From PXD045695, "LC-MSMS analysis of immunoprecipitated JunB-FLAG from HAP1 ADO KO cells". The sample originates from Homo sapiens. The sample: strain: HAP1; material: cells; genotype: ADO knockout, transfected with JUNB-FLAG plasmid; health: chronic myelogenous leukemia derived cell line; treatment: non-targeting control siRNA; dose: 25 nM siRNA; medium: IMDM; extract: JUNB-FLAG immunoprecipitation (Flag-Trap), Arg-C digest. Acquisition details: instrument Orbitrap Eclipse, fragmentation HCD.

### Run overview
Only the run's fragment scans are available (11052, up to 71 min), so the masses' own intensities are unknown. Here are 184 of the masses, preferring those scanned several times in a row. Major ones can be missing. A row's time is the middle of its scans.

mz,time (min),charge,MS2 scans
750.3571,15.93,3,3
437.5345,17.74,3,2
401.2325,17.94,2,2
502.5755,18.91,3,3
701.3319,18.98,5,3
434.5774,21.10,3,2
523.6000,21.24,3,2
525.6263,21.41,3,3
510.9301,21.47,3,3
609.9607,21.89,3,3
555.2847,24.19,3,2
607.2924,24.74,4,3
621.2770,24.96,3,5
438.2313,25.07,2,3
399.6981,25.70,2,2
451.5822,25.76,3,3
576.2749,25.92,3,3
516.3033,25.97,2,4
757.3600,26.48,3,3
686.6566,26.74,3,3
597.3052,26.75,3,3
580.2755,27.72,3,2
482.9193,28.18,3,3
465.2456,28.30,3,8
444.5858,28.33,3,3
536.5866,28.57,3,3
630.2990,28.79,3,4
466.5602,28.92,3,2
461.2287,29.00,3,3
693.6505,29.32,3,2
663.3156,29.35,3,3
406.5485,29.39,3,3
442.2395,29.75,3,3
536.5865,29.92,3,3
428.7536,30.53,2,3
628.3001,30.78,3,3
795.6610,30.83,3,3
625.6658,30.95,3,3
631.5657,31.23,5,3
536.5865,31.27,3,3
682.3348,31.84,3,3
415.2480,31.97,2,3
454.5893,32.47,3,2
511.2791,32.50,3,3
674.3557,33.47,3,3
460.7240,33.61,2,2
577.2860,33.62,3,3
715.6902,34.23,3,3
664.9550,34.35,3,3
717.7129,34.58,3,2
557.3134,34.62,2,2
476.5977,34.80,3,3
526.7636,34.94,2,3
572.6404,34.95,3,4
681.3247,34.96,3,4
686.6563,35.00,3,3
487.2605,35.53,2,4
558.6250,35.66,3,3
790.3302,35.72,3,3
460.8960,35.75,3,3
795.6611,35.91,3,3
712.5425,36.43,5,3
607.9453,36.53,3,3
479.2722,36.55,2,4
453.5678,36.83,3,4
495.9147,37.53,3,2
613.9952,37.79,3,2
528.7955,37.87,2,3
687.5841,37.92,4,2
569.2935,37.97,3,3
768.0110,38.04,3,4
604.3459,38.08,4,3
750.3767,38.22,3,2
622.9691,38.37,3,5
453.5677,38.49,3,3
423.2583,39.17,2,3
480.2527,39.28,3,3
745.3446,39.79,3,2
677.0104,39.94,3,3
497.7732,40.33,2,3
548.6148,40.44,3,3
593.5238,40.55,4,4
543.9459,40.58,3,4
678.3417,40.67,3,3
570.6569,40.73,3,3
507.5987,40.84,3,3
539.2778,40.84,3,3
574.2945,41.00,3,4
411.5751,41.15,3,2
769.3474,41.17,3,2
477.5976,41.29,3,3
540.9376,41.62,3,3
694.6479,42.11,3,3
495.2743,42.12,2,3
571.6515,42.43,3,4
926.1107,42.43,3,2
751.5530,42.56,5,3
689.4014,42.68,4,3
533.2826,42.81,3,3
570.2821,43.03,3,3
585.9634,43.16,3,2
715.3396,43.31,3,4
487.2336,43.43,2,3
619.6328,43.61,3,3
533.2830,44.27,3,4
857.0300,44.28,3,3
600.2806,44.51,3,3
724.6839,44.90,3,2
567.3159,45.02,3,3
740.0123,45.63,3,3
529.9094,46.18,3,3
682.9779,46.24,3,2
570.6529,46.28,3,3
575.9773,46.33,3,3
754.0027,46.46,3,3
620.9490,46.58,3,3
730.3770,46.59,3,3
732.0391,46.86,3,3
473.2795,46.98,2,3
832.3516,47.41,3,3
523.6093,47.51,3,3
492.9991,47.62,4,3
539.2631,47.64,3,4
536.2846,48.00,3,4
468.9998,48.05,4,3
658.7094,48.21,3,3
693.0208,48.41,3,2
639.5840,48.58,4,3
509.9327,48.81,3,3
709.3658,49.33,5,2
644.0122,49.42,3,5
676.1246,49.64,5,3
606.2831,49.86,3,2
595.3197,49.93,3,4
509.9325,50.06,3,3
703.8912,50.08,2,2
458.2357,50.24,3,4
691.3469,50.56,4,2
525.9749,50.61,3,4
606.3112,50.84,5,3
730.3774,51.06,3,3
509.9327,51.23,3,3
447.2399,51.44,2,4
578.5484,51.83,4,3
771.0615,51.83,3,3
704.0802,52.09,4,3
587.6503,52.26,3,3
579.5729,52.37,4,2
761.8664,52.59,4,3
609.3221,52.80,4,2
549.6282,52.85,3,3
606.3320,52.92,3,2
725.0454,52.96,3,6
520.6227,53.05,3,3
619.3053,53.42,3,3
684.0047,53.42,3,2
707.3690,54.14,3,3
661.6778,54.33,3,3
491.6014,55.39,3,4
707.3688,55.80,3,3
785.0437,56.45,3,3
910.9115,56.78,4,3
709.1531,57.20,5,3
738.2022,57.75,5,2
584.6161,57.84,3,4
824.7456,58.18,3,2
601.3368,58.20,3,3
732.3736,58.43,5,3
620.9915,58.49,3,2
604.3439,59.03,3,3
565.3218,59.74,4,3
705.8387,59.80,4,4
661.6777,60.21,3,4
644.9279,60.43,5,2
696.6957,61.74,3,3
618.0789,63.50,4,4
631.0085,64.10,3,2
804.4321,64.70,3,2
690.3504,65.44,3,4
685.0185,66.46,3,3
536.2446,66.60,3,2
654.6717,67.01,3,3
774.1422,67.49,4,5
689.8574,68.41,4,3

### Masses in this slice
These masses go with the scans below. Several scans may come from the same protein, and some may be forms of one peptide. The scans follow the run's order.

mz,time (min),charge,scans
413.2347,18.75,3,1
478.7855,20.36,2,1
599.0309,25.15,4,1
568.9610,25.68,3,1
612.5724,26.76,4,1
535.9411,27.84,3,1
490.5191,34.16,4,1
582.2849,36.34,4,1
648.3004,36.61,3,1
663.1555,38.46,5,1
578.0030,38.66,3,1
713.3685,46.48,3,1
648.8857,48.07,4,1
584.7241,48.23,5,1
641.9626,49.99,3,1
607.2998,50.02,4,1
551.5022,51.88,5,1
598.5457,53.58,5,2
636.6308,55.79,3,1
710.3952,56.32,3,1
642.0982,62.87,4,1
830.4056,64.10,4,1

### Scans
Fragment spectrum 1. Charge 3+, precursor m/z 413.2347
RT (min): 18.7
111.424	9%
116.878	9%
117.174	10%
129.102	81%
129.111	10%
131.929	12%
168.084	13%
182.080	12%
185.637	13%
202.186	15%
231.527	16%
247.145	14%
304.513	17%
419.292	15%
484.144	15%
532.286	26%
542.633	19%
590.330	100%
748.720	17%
Assigned peaks:
mz,ion
532.286,b10++
590.330,y6
Top hit: KYDLKGSTVAR
Probability correct: 0.60
Source protein: Phosphatidylinositol 5-phosphate 4-kinase type-2 beta (PIP4K2B, P78356) (or a close relative), if the peptide is right

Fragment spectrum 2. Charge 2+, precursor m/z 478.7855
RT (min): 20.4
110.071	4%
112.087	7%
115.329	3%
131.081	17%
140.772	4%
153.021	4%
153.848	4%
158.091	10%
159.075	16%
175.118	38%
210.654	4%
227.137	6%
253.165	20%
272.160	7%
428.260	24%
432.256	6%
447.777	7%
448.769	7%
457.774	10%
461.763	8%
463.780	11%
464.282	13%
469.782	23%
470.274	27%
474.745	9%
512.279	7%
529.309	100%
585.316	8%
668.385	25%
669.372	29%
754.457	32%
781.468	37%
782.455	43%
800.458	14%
Assigned peaks:
mz,ion
112.087,imm(R-NH3)
131.081,a2
158.091,y1-NH3
159.075,b2
175.118,y1
272.160,b3
428.260,b4
432.256,y4
469.782,prec-H2O++
470.274,prec-NH3++
512.279,y5-NH3
529.309,y5
668.385,y6-NH3
669.372,b7
754.457,a8
781.468,y7-NH3
782.455,b8
Top hit: SALRPSGLR
Probability correct: 0.99
Source protein: Serine hydroxymethyltransferase, cytosolic (SHMT1, P34896)

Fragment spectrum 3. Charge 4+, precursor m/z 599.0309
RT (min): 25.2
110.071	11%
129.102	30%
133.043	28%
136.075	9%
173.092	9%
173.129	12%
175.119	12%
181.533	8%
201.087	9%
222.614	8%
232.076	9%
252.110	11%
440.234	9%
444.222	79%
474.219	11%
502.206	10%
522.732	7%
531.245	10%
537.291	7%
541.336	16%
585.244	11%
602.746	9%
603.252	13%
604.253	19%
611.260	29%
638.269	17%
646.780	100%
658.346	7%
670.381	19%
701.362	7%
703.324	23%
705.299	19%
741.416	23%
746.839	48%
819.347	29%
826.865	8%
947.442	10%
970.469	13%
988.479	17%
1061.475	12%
Assigned peaks:
mz,ion
133.043,imm(C(cam))
173.092,a2
175.119,y1
201.087,b2
222.614,y4++
232.076,int(AC(cam))
444.222,y4
474.219,y8++
522.732,y9-NH3++
531.245,y9++
541.336,b5
602.746,y10-NH3++
603.252,y10-NH3++ M+1
604.253,y5
611.260,y10++
638.269,y11-NH3++
646.780,y11++
670.381,b6
703.324,y12++
705.299,y6
741.416,b7
746.839,y13++
819.347,y7
947.442,y8
970.469,b9-H2O
988.479,b9
1061.475,y9
Top hit: AEKVLEAC(cam)SIAC(cam)NKNTC(cam)PGDR
Probability correct: 0.99
Source protein: Serine hydroxymethyltransferase, cytosolic (SHMT1, P34896)

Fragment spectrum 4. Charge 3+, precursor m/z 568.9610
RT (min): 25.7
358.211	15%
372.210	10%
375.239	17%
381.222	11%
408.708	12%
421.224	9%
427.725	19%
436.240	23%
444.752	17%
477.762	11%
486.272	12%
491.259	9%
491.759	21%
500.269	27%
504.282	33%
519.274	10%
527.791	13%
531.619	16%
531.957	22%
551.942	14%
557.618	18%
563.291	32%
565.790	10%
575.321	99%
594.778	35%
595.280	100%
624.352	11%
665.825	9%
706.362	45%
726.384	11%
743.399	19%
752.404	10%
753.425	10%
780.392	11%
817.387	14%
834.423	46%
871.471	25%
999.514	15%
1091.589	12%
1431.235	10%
Assigned peaks:
mz,ion
358.211,y3-NH3
372.210,b6++
375.239,y3
408.708,y7-H2O++
427.725,b7-NH3++
436.240,b7++
486.272,y4-H2O
491.259,b8-H2O++
491.759,b8-NH3++
500.269,b8++
504.282,y4
563.291,prec-NH3+++
565.790,b9++
575.321,y5
665.825,b11++
706.362,y6
726.384,b6-NH3
780.392,y13-NH3++
834.423,y7
871.471,b7
Top hit: KERESLQQMAEVTR
Probability correct: 0.90
Source protein: Glucosidase 2 subunit beta (PRKCSH, P14314)

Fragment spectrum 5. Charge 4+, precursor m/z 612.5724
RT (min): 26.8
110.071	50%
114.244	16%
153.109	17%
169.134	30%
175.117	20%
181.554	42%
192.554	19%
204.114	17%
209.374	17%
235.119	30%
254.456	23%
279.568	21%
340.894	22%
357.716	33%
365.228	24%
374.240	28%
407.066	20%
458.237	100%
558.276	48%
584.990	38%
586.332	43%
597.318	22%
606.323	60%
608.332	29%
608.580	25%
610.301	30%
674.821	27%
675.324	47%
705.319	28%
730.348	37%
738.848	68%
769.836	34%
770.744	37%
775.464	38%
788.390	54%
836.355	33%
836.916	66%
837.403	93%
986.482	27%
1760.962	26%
Assigned peaks:
mz,ion
110.071,imm(H)
175.117,y1
235.119,b2
357.716,y6++
458.237,y4
558.276,y15+++
586.332,y5
610.301,y11++
674.821,y12++
730.348,y13-NH3++
738.848,y13++
770.744,y20+++
775.464,b6
788.390,y14++
836.916,y15++
986.482,y17++
Top hit: HPLKWLPVQESSTDDKKPGER
Probability correct: 0.99
Source protein: Signal peptidase complex subunit 1 (SPCS1, Q9Y6A9)

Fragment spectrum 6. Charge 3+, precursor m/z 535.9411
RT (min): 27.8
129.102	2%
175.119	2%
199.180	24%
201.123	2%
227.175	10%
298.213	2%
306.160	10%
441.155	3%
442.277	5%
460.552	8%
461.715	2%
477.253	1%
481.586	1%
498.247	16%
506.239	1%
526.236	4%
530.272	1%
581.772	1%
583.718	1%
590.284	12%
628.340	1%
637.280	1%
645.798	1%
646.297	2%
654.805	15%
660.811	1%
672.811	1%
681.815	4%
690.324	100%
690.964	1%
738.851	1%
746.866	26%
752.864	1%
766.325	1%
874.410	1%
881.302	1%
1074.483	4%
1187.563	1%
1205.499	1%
Assigned peaks:
mz,ion
175.119,y1
199.180,a2
227.175,b2
298.213,b3
306.160,y2
460.552,y11+++
461.715,y7++
498.247,y12+++
506.239,y4
526.236,y8++
581.772,y9-NH3++
590.284,y9++
637.280,y5
645.798,y10-H2O++
646.297,y10-NH3++
654.805,y10++
681.815,y11-NH3++
690.324,y11++
746.866,y12++
766.325,y6
Top hit: LLAEKEREMAEMR
Probability correct: 0.99
Source protein: Prelamin-A/C (LMNA, P02545)

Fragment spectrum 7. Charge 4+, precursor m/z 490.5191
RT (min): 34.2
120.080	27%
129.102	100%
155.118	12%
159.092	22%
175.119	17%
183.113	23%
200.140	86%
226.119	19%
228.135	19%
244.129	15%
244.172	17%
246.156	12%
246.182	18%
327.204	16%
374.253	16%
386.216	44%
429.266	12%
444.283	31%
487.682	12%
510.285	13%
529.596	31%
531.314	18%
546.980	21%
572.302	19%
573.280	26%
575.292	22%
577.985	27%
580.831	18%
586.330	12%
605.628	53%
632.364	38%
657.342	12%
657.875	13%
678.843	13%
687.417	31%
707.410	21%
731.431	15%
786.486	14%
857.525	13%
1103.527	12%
Assigned peaks:
mz,ion
159.092,imm(W)
200.140,a2
228.135,b2
246.182,y2
327.204,int(PTK)
386.216,a3
444.283,y4
531.314,y5
577.985,y15+++
580.831,y11++
632.364,y6
731.431,y7
Top hit: NLWEKQSVDKVTSPTKV
Probability correct: 0.90
Source protein: Caldesmon (CALD1, Q05682)

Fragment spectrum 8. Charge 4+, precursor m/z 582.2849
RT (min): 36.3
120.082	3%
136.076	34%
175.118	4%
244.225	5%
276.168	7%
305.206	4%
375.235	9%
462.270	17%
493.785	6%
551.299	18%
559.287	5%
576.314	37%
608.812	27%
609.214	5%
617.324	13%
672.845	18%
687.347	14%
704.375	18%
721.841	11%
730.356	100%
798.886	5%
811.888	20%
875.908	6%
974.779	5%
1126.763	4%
Assigned peaks:
mz,ion
120.082,imm(F)
136.076,imm(Y)
175.118,y1
276.168,y2
375.235,y3
462.270,y4
493.785,b8++
551.299,b9++
559.287,y5-NH3
576.314,y5
608.812,b10++
672.845,b11++
687.347,y6-NH3
704.375,y6
721.841,b12-NH3++
730.356,b12++
811.888,b13++
875.908,b14++
Top hit: NLRERFGIDDQDYQNSVTR
Probability correct: 0.99
Source protein: Phosphatidylinositol 5-phosphate 4-kinase type-2 beta (PIP4K2B, P78356)

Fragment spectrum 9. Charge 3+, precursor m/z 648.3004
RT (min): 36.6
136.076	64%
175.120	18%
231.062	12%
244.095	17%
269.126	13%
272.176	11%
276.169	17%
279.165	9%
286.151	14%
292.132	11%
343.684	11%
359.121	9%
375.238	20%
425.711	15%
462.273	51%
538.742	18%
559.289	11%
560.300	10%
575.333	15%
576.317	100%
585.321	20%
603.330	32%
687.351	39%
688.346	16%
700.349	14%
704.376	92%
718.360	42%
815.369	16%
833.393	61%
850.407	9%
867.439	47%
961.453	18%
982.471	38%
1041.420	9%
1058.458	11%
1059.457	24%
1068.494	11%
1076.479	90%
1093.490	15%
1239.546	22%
Relative to scan 8, this peptide measures about 383.23 Da lighter. Shared peaks include scan 8's y1, y2, y3, y4, y5 and y6. Moved by the same mass, divided by the ion's charge: that scan's b12++ to 538.742 (b9++ here).
Assigned peaks:
mz,ion
136.076,imm(Y)
175.120,y1
231.062,int(DD)
244.095,int(DQ)
269.126,b2-NH3
276.169,y2
286.151,b2
292.132,int(YQ)
343.684,y6-H2O++
359.121,int(DDQ)
375.238,y3
425.711,y7-NH3++
462.273,y4
538.742,b9++
559.289,y5-NH3
575.333,a5
576.317,y5
585.321,b5-H2O
603.330,b5
687.351,y6-NH3
700.349,b6-H2O
704.376,y6
718.360,b6
815.369,b7-H2O
833.393,b7
850.407,y7-NH3
867.439,y7
961.453,b8
982.471,y8
1058.458,b9-H2O
1059.457,b9-NH3
1076.479,b9
1093.490,y9-NH3
1239.546,b10
Top hit: ERFGIDDQDYQNSVTR
Probability correct: 0.99
Source protein: Phosphatidylinositol 5-phosphate 4-kinase type-2 beta (PIP4K2B, P78356)

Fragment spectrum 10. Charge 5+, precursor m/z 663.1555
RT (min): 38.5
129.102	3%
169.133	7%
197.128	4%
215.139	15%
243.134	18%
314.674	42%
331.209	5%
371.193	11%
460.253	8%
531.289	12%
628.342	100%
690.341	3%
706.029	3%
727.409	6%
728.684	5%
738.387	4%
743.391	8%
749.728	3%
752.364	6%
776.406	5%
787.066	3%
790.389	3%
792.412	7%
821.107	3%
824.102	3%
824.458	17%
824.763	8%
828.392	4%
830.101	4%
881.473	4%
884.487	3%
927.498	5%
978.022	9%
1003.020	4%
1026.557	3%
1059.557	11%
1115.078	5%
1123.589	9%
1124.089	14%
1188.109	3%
Assigned peaks:
mz,ion
169.133,int(PV-CO)
197.128,int(PV)
215.139,a2
243.134,b2
314.674,y6++
331.209,y3
371.193,b3
460.253,y4
531.289,y5
628.342,y6
727.409,y7
792.412,b23+++
824.458,y8
830.101,b24+++
1188.109,b23++
Top hit: LEQYTSAIEGTKSAKPTKPAASDLPVPAEGVR
Probability correct: 0.90
Source protein: Caldesmon (CALD1, Q05682)

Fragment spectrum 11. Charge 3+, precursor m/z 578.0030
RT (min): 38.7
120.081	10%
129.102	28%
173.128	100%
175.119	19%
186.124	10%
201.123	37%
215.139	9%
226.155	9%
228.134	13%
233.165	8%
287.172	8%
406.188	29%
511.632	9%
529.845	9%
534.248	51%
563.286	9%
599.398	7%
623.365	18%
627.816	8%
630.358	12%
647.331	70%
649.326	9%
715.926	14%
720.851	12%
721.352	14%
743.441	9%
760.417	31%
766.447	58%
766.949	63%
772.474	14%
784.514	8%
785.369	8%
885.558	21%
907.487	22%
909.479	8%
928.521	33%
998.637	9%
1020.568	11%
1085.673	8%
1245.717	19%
Assigned peaks:
mz,ion
120.081,imm(F)
173.128,a2
175.119,y1
186.124,int(GK)
201.123,b2
215.139,int(LT)
226.155,int(KP)
287.172,int(TGK)
406.188,y3
534.248,y4
599.398,int(PKLFI)
623.365,y10++
647.331,y5
715.926,y12++
760.417,y6
766.447,y13++
766.949,y13++ M+1
907.487,y7
1020.568,y8
1085.673,b10
1245.717,y10
Top hit: SLTGKPKLFIIQAC(cam)R
Probability correct: 0.99
Source protein: Caspase-3 (CASP3, P42574)

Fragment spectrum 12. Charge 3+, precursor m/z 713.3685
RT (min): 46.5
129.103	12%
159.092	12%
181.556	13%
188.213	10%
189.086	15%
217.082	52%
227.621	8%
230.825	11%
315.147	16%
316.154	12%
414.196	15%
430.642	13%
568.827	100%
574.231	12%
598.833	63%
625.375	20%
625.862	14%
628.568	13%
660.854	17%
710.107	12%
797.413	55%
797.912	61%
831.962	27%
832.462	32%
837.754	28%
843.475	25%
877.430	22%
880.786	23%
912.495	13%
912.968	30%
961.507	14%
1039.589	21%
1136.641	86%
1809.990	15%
Assigned peaks:
mz,ion
189.086,a2
217.082,b2
316.154,b3
568.827,y11++
625.375,y12++
831.962,y17++
832.462,y17++ M+1
843.475,y8
961.507,y19++
1039.589,y10
1136.641,y11
Top hit: SEVC(cam)GGDLALPPVPKEAVSGR
Probability correct: 0.90
Source protein: Serine/threonine-protein kinase WNK2 (WNK2, Q9Y3S1)

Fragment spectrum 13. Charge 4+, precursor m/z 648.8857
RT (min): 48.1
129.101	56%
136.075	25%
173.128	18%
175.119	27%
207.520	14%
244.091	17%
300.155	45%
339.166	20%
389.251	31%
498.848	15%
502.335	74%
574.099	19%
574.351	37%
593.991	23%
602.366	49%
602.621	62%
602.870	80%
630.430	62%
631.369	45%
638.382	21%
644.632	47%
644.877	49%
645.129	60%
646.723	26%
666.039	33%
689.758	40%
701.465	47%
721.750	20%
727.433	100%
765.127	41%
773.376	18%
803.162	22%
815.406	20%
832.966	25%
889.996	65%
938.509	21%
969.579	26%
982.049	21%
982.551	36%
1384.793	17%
Assigned peaks: none made
Top hit: no confident match

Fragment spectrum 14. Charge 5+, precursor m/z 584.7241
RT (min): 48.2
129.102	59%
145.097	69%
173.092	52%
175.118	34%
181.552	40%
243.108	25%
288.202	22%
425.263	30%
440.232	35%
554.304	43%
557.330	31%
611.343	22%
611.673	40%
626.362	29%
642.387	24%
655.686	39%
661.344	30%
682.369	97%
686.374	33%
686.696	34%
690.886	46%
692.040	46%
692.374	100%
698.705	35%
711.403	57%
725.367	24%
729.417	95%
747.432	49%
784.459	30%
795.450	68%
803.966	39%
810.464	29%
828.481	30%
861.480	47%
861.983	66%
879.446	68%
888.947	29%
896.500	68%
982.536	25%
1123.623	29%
Assigned peaks:
mz,ion
145.097,a2
173.092,b2
175.118,y1
243.108,int(QN)
288.202,y2
425.263,y3
440.232,y7-NH3++
554.304,y4
626.362,y10++
642.387,b6
682.369,y5
690.886,y11++
711.403,b7-H2O
729.417,b7
747.432,y12++
795.450,y6
803.966,y13++
810.464,b8-H2O
828.481,b8
861.480,y14++
861.983,y14++ M+1
896.500,y7
982.536,y16++
1123.623,y9
Top hit: TAVKELSVQNQDLIEKNLTLQEHLR
Probability correct: 0.99
Source protein: Centrosomal protein of 85 kDa (CEP85, Q6P2H3)

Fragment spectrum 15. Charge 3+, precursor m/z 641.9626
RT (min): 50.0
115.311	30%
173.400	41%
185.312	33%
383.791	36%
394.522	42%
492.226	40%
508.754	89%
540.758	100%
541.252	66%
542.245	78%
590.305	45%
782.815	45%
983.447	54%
Assigned peaks:
mz,ion
492.226,y8++
508.754,y9-CH4SO++
540.758,y9++
542.245,y4
983.447,y8
Top hit: GPAPEFSASPPAC(cam)LYM(ox)GR
Probability correct: 0.60
Source protein: Pancreas/duodenum homeobox protein 1 (PDX1, P52945), if the peptide is right

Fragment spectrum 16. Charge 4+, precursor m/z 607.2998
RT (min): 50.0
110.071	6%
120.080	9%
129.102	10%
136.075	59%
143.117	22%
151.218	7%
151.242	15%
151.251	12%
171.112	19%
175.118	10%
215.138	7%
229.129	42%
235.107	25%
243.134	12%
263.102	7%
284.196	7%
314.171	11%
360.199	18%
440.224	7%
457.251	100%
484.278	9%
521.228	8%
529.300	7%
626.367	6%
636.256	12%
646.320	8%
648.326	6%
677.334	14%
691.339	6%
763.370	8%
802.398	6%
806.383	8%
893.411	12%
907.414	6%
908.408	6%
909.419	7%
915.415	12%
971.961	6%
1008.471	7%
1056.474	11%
Assigned peaks:
mz,ion
136.075,imm(Y)
143.117,a2
171.112,b2
175.118,y1
215.138,int(LE-CO)
229.129,y4++
243.134,int(LE)
284.196,b3
314.171,int(LEA)
360.199,y3
440.224,y4-NH3
457.251,y4
484.278,b5
677.334,y6
763.370,y13++
802.398,b15-NH3++
806.383,y7
893.411,y8
915.415,y16++
971.961,y17++
1056.474,y9
Top hit: AVLEALGSC(cam)LNNKYSEGYPGQR
Probability correct: 0.99
Source protein: Serine hydroxymethyltransferase, cytosolic (SHMT1, P34896)
Looks chimeric with: KGTDIMYTGTLDC(cam)WR, charge 3, m/z 606.28; its peaks: y3 521.228, y4 636.256, b6 646.320, y7 907.414

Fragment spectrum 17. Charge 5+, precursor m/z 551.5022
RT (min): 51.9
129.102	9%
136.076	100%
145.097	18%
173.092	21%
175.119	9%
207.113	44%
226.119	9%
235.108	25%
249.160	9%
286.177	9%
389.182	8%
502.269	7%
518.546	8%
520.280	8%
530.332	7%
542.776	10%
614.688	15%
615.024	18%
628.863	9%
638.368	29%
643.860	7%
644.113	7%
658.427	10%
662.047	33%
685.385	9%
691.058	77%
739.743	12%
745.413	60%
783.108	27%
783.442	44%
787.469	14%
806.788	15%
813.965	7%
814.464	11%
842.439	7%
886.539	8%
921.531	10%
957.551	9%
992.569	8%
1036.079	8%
Assigned peaks:
mz,ion
136.076,imm(Y)
145.097,int(AT-CO)
173.092,int(AT)
175.119,y1
207.113,a2
235.108,b2
286.177,int(TAL)
389.182,b4-H2O
502.269,b5-H2O
520.280,b5
530.332,y4
614.688,y15+++
615.024,y15+++ M+1
628.863,y10++
638.368,y16+++
658.427,y5
662.047,y17+++
691.058,y18+++
745.413,y19+++
783.108,y20+++
783.442,y20+++ M+1
787.469,y6
806.788,y21+++
813.965,y13++
814.464,y13++ M+1
886.539,y7
921.531,y15++
992.569,y17++
1036.079,y18++
Top hit: YATALYSAASKQNKLEQVEKELLR
Probability correct: 0.99
Source protein: ATP synthase peripheral stalk subunit OSCP, mitochondrial (ATP5PO, P48047)

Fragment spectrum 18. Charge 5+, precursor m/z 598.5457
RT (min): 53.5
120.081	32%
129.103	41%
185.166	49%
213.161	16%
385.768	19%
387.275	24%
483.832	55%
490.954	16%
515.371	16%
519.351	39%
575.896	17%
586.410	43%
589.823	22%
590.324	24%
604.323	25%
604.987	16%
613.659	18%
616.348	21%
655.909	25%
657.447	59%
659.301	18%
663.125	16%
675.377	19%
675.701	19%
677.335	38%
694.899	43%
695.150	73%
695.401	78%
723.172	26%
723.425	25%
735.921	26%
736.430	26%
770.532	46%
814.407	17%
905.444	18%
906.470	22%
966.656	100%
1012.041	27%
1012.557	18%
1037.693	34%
Assigned peaks:
mz,ion
120.081,imm(F)
185.166,a2
213.161,b2
385.768,y7++
387.275,y3
483.832,y9++
490.954,y13+++
515.371,y4
519.351,y10++
575.896,y11++
586.410,y5
613.659,b16+++
655.909,y12++
657.447,y6
694.899,b13-NH3++
735.921,y13++
736.430,y13++ M+1
770.532,y7
966.656,y9
1012.041,b18++
1037.693,y10
Top hit: VLKEFHQAGKPIGLC(cam)C(cam)IAPVLAAKVLR
Probability correct: 0.90
Source protein: Glutamine amidotransferase-like class 1 domain-containing protein 3, mitochondrial (GATD3, P0DPI2)

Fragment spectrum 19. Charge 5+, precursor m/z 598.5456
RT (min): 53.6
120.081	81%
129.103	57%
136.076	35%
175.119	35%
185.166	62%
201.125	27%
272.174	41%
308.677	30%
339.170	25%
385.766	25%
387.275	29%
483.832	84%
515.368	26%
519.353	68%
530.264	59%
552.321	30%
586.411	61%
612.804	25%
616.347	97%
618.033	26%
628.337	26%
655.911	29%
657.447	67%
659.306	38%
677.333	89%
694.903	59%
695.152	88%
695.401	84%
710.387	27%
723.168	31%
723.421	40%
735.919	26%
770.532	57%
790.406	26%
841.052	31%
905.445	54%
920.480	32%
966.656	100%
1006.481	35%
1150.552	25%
The same precursor as scan 18 and at about the same time. Shared peaks include that scan's y6, y7, y7++, y9, y9++, y10++, y12++ and y13++.
Assigned peaks:
mz,ion
120.081,imm(F)
175.119,y1
185.166,a2
385.766,y7++
387.275,y3
483.832,y9++
515.368,y4
519.353,y10++
586.411,y5
655.911,y12++
657.447,y6
694.903,b13-NH3++
695.401,b13-NH3++ M+1
735.919,y13++
770.532,y7
966.656,y9
Top hit: VLKEFHQAGKPIGLC(cam)C(cam)IAPVLAAKVLR
Probability correct: 0.90
Source protein: Glutamine amidotransferase-like class 1 domain-containing protein 3, mitochondrial (GATD3, P0DPI2)

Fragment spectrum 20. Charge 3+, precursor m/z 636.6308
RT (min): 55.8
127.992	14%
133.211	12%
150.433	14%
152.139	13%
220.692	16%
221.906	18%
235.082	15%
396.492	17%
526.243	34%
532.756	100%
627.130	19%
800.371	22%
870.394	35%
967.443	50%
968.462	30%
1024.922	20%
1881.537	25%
Assigned peaks:
mz,ion
526.243,y4
532.756,y9++
870.394,y7
967.443,y8
Top hit: GPAPEFSASPPAC(cam)LYMGR
Probability correct: 0.60
Source protein: Pancreas/duodenum homeobox protein 1 (PDX1, P52945), if the peptide is right

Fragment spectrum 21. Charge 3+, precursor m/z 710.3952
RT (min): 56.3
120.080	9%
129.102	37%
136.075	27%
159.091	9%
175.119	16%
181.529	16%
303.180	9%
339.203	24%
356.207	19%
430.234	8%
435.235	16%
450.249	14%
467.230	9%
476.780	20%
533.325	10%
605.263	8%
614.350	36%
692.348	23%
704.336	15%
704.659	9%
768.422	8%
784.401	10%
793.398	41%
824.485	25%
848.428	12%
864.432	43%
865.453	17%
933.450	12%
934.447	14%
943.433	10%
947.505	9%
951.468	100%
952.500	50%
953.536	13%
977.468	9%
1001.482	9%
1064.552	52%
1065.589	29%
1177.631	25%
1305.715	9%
Assigned peaks:
mz,ion
120.080,imm(F)
175.119,y1
303.180,y2
339.203,int(PIQ)
356.207,b7++
430.234,int(KSDV)
450.249,y3
467.230,y8-H2O++
476.780,b9++
533.325,b10++
614.350,b6
692.348,y5
793.398,y6
824.485,b8
864.432,y7
865.453,y15++
933.450,y8-H2O
934.447,y8-NH3
951.468,y8
1064.552,y9
1177.631,y10
1305.715,y11
Top hit: LAKSDVPIQLLSATNQFQR
Probability correct: 0.99
Source protein: Rho guanine nucleotide exchange factor 18 (ARHGEF18, Q6ZSZ5)

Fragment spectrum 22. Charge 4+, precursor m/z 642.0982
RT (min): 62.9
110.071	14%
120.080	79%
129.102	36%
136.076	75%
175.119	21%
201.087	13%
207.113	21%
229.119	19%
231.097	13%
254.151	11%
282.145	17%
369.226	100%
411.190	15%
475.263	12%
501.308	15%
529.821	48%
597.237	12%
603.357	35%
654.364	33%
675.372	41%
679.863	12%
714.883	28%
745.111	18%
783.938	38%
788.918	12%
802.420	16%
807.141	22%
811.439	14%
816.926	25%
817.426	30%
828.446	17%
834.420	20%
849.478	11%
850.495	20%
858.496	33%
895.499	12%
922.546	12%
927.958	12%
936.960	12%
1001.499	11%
Assigned peaks:
mz,ion
110.071,imm(H)
120.080,imm(F)
136.076,imm(Y)
175.119,y1
201.087,b2
229.119,int(VE)
282.145,b3-H2O
369.226,y3
411.190,b4-H2O
654.364,y6
675.372,y17+++
714.883,y12++
895.499,y8
Top hit: EAVELPLTHFELYKQIGIDPPR
Probability correct: 0.90
Source protein: 26S proteasome regulatory subunit 6B (PSMC4, P43686)

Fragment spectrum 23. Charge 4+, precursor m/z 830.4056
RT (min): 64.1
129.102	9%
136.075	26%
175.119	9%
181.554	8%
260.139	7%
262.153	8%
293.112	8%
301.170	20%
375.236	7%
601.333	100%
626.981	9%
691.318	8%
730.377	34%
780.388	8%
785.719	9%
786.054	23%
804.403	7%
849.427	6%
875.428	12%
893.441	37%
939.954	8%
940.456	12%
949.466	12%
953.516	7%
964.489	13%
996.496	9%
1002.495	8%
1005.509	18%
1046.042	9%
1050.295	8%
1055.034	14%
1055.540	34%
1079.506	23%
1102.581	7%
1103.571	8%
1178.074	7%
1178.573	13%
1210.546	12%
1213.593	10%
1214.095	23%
Assigned peaks:
mz,ion
136.075,imm(Y)
175.119,y1
262.153,y2
293.112,int(YE)
301.170,y5++
375.236,y3
601.333,y5
730.377,y6
780.388,y27++++
785.719,b21+++
786.054,b21+++ M+1
875.428,y7-H2O
893.441,y7
939.954,b17-H2O++
940.456,b17-NH3++
996.496,b18-H2O++
1005.509,b18++
1046.042,b19-H2O++
1055.034,b19++
1055.540,b19++ M+1
1079.506,y9
1178.074,b21++
1178.573,b21++ M+1
1210.546,y10
1213.593,b22++
1214.095,b22++ M+1
Top hit: EAEFTKSIAKFFDHSGTLVMDAYEPEISR
Probability correct: 0.90
Source protein: Signal peptidase complex subunit 2 (SPCS2, Q15005)

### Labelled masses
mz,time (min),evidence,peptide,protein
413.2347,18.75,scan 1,KYDLKGSTVAR (uncertain),"PIP4K2B (or a close relative), if the peptide is right"
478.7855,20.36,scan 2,SALRPSGLR,SHMT1
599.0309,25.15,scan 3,AEKVLEAC(cam)SIAC(cam)NKNTC(cam)PGDR,SHMT1
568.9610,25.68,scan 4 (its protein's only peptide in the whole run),KERESLQQMAEVTR,PRKCSH (rests on one peptide)
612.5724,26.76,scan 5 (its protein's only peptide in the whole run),HPLKWLPVQESSTDDKKPGER,SPCS1 (rests on one peptide)
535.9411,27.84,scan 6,LLAEKEREMAEMR,LMNA
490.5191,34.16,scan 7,NLWEKQSVDKVTSPTKV,CALD1
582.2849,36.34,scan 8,NLRERFGIDDQDYQNSVTR,PIP4K2B
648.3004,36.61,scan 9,ERFGIDDQDYQNSVTR,PIP4K2B
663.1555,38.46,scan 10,LEQYTSAIEGTKSAKPTKPAASDLPVPAEGVR,CALD1
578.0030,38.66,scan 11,SLTGKPKLFIIQAC(cam)R,CASP3
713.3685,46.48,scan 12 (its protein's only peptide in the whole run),SEVC(cam)GGDLALPPVPKEAVSGR,WNK2 (rests on one peptide)
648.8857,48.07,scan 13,not assigned,-
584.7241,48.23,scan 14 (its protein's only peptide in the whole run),TAVKELSVQNQDLIEKNLTLQEHLR,CEP85 (rests on one peptide)
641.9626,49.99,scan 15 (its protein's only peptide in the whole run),GPAPEFSASPPAC(cam)LYM(ox)GR (uncertain),"PDX1, if the peptide is right (rests on one peptide)"
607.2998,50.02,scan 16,AVLEALGSC(cam)LNNKYSEGYPGQR,SHMT1
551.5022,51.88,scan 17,YATALYSAASKQNKLEQVEKELLR,ATP5PO
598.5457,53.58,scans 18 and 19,VLKEFHQAGKPIGLC(cam)C(cam)IAPVLAAKVLR,GATD3
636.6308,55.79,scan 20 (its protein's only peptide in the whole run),GPAPEFSASPPAC(cam)LYMGR (uncertain),"PDX1, if the peptide is right (rests on one peptide)"
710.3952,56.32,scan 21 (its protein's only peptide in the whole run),LAKSDVPIQLLSATNQFQR,ARHGEF18 (rests on one peptide)
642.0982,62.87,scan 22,EAVELPLTHFELYKQIGIDPPR,PSMC4
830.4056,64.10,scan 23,EAEFTKSIAKFFDHSGTLVMDAYEPEISR,SPCS2

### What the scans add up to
- Scans 2, 3 and 16: 3 peptides of Serine hydroxymethyltransferase, cytosolic (SHMT1, P34896). These scans cover residues 60-81 and 373-402 of its 483 residues.
- Scans 7 and 10: 2 peptides of Caldesmon (CALD1, Q05682). These scans cover residues 679-710 and 777-793 of its 793 residues.
- Scans 8 and 9: 2 peptides of Phosphatidylinositol 5-phosphate 4-kinase type-2 beta (PIP4K2B, P78356). These scans cover residues 105-123 of its 416 residues. Scan 1 may belong here too.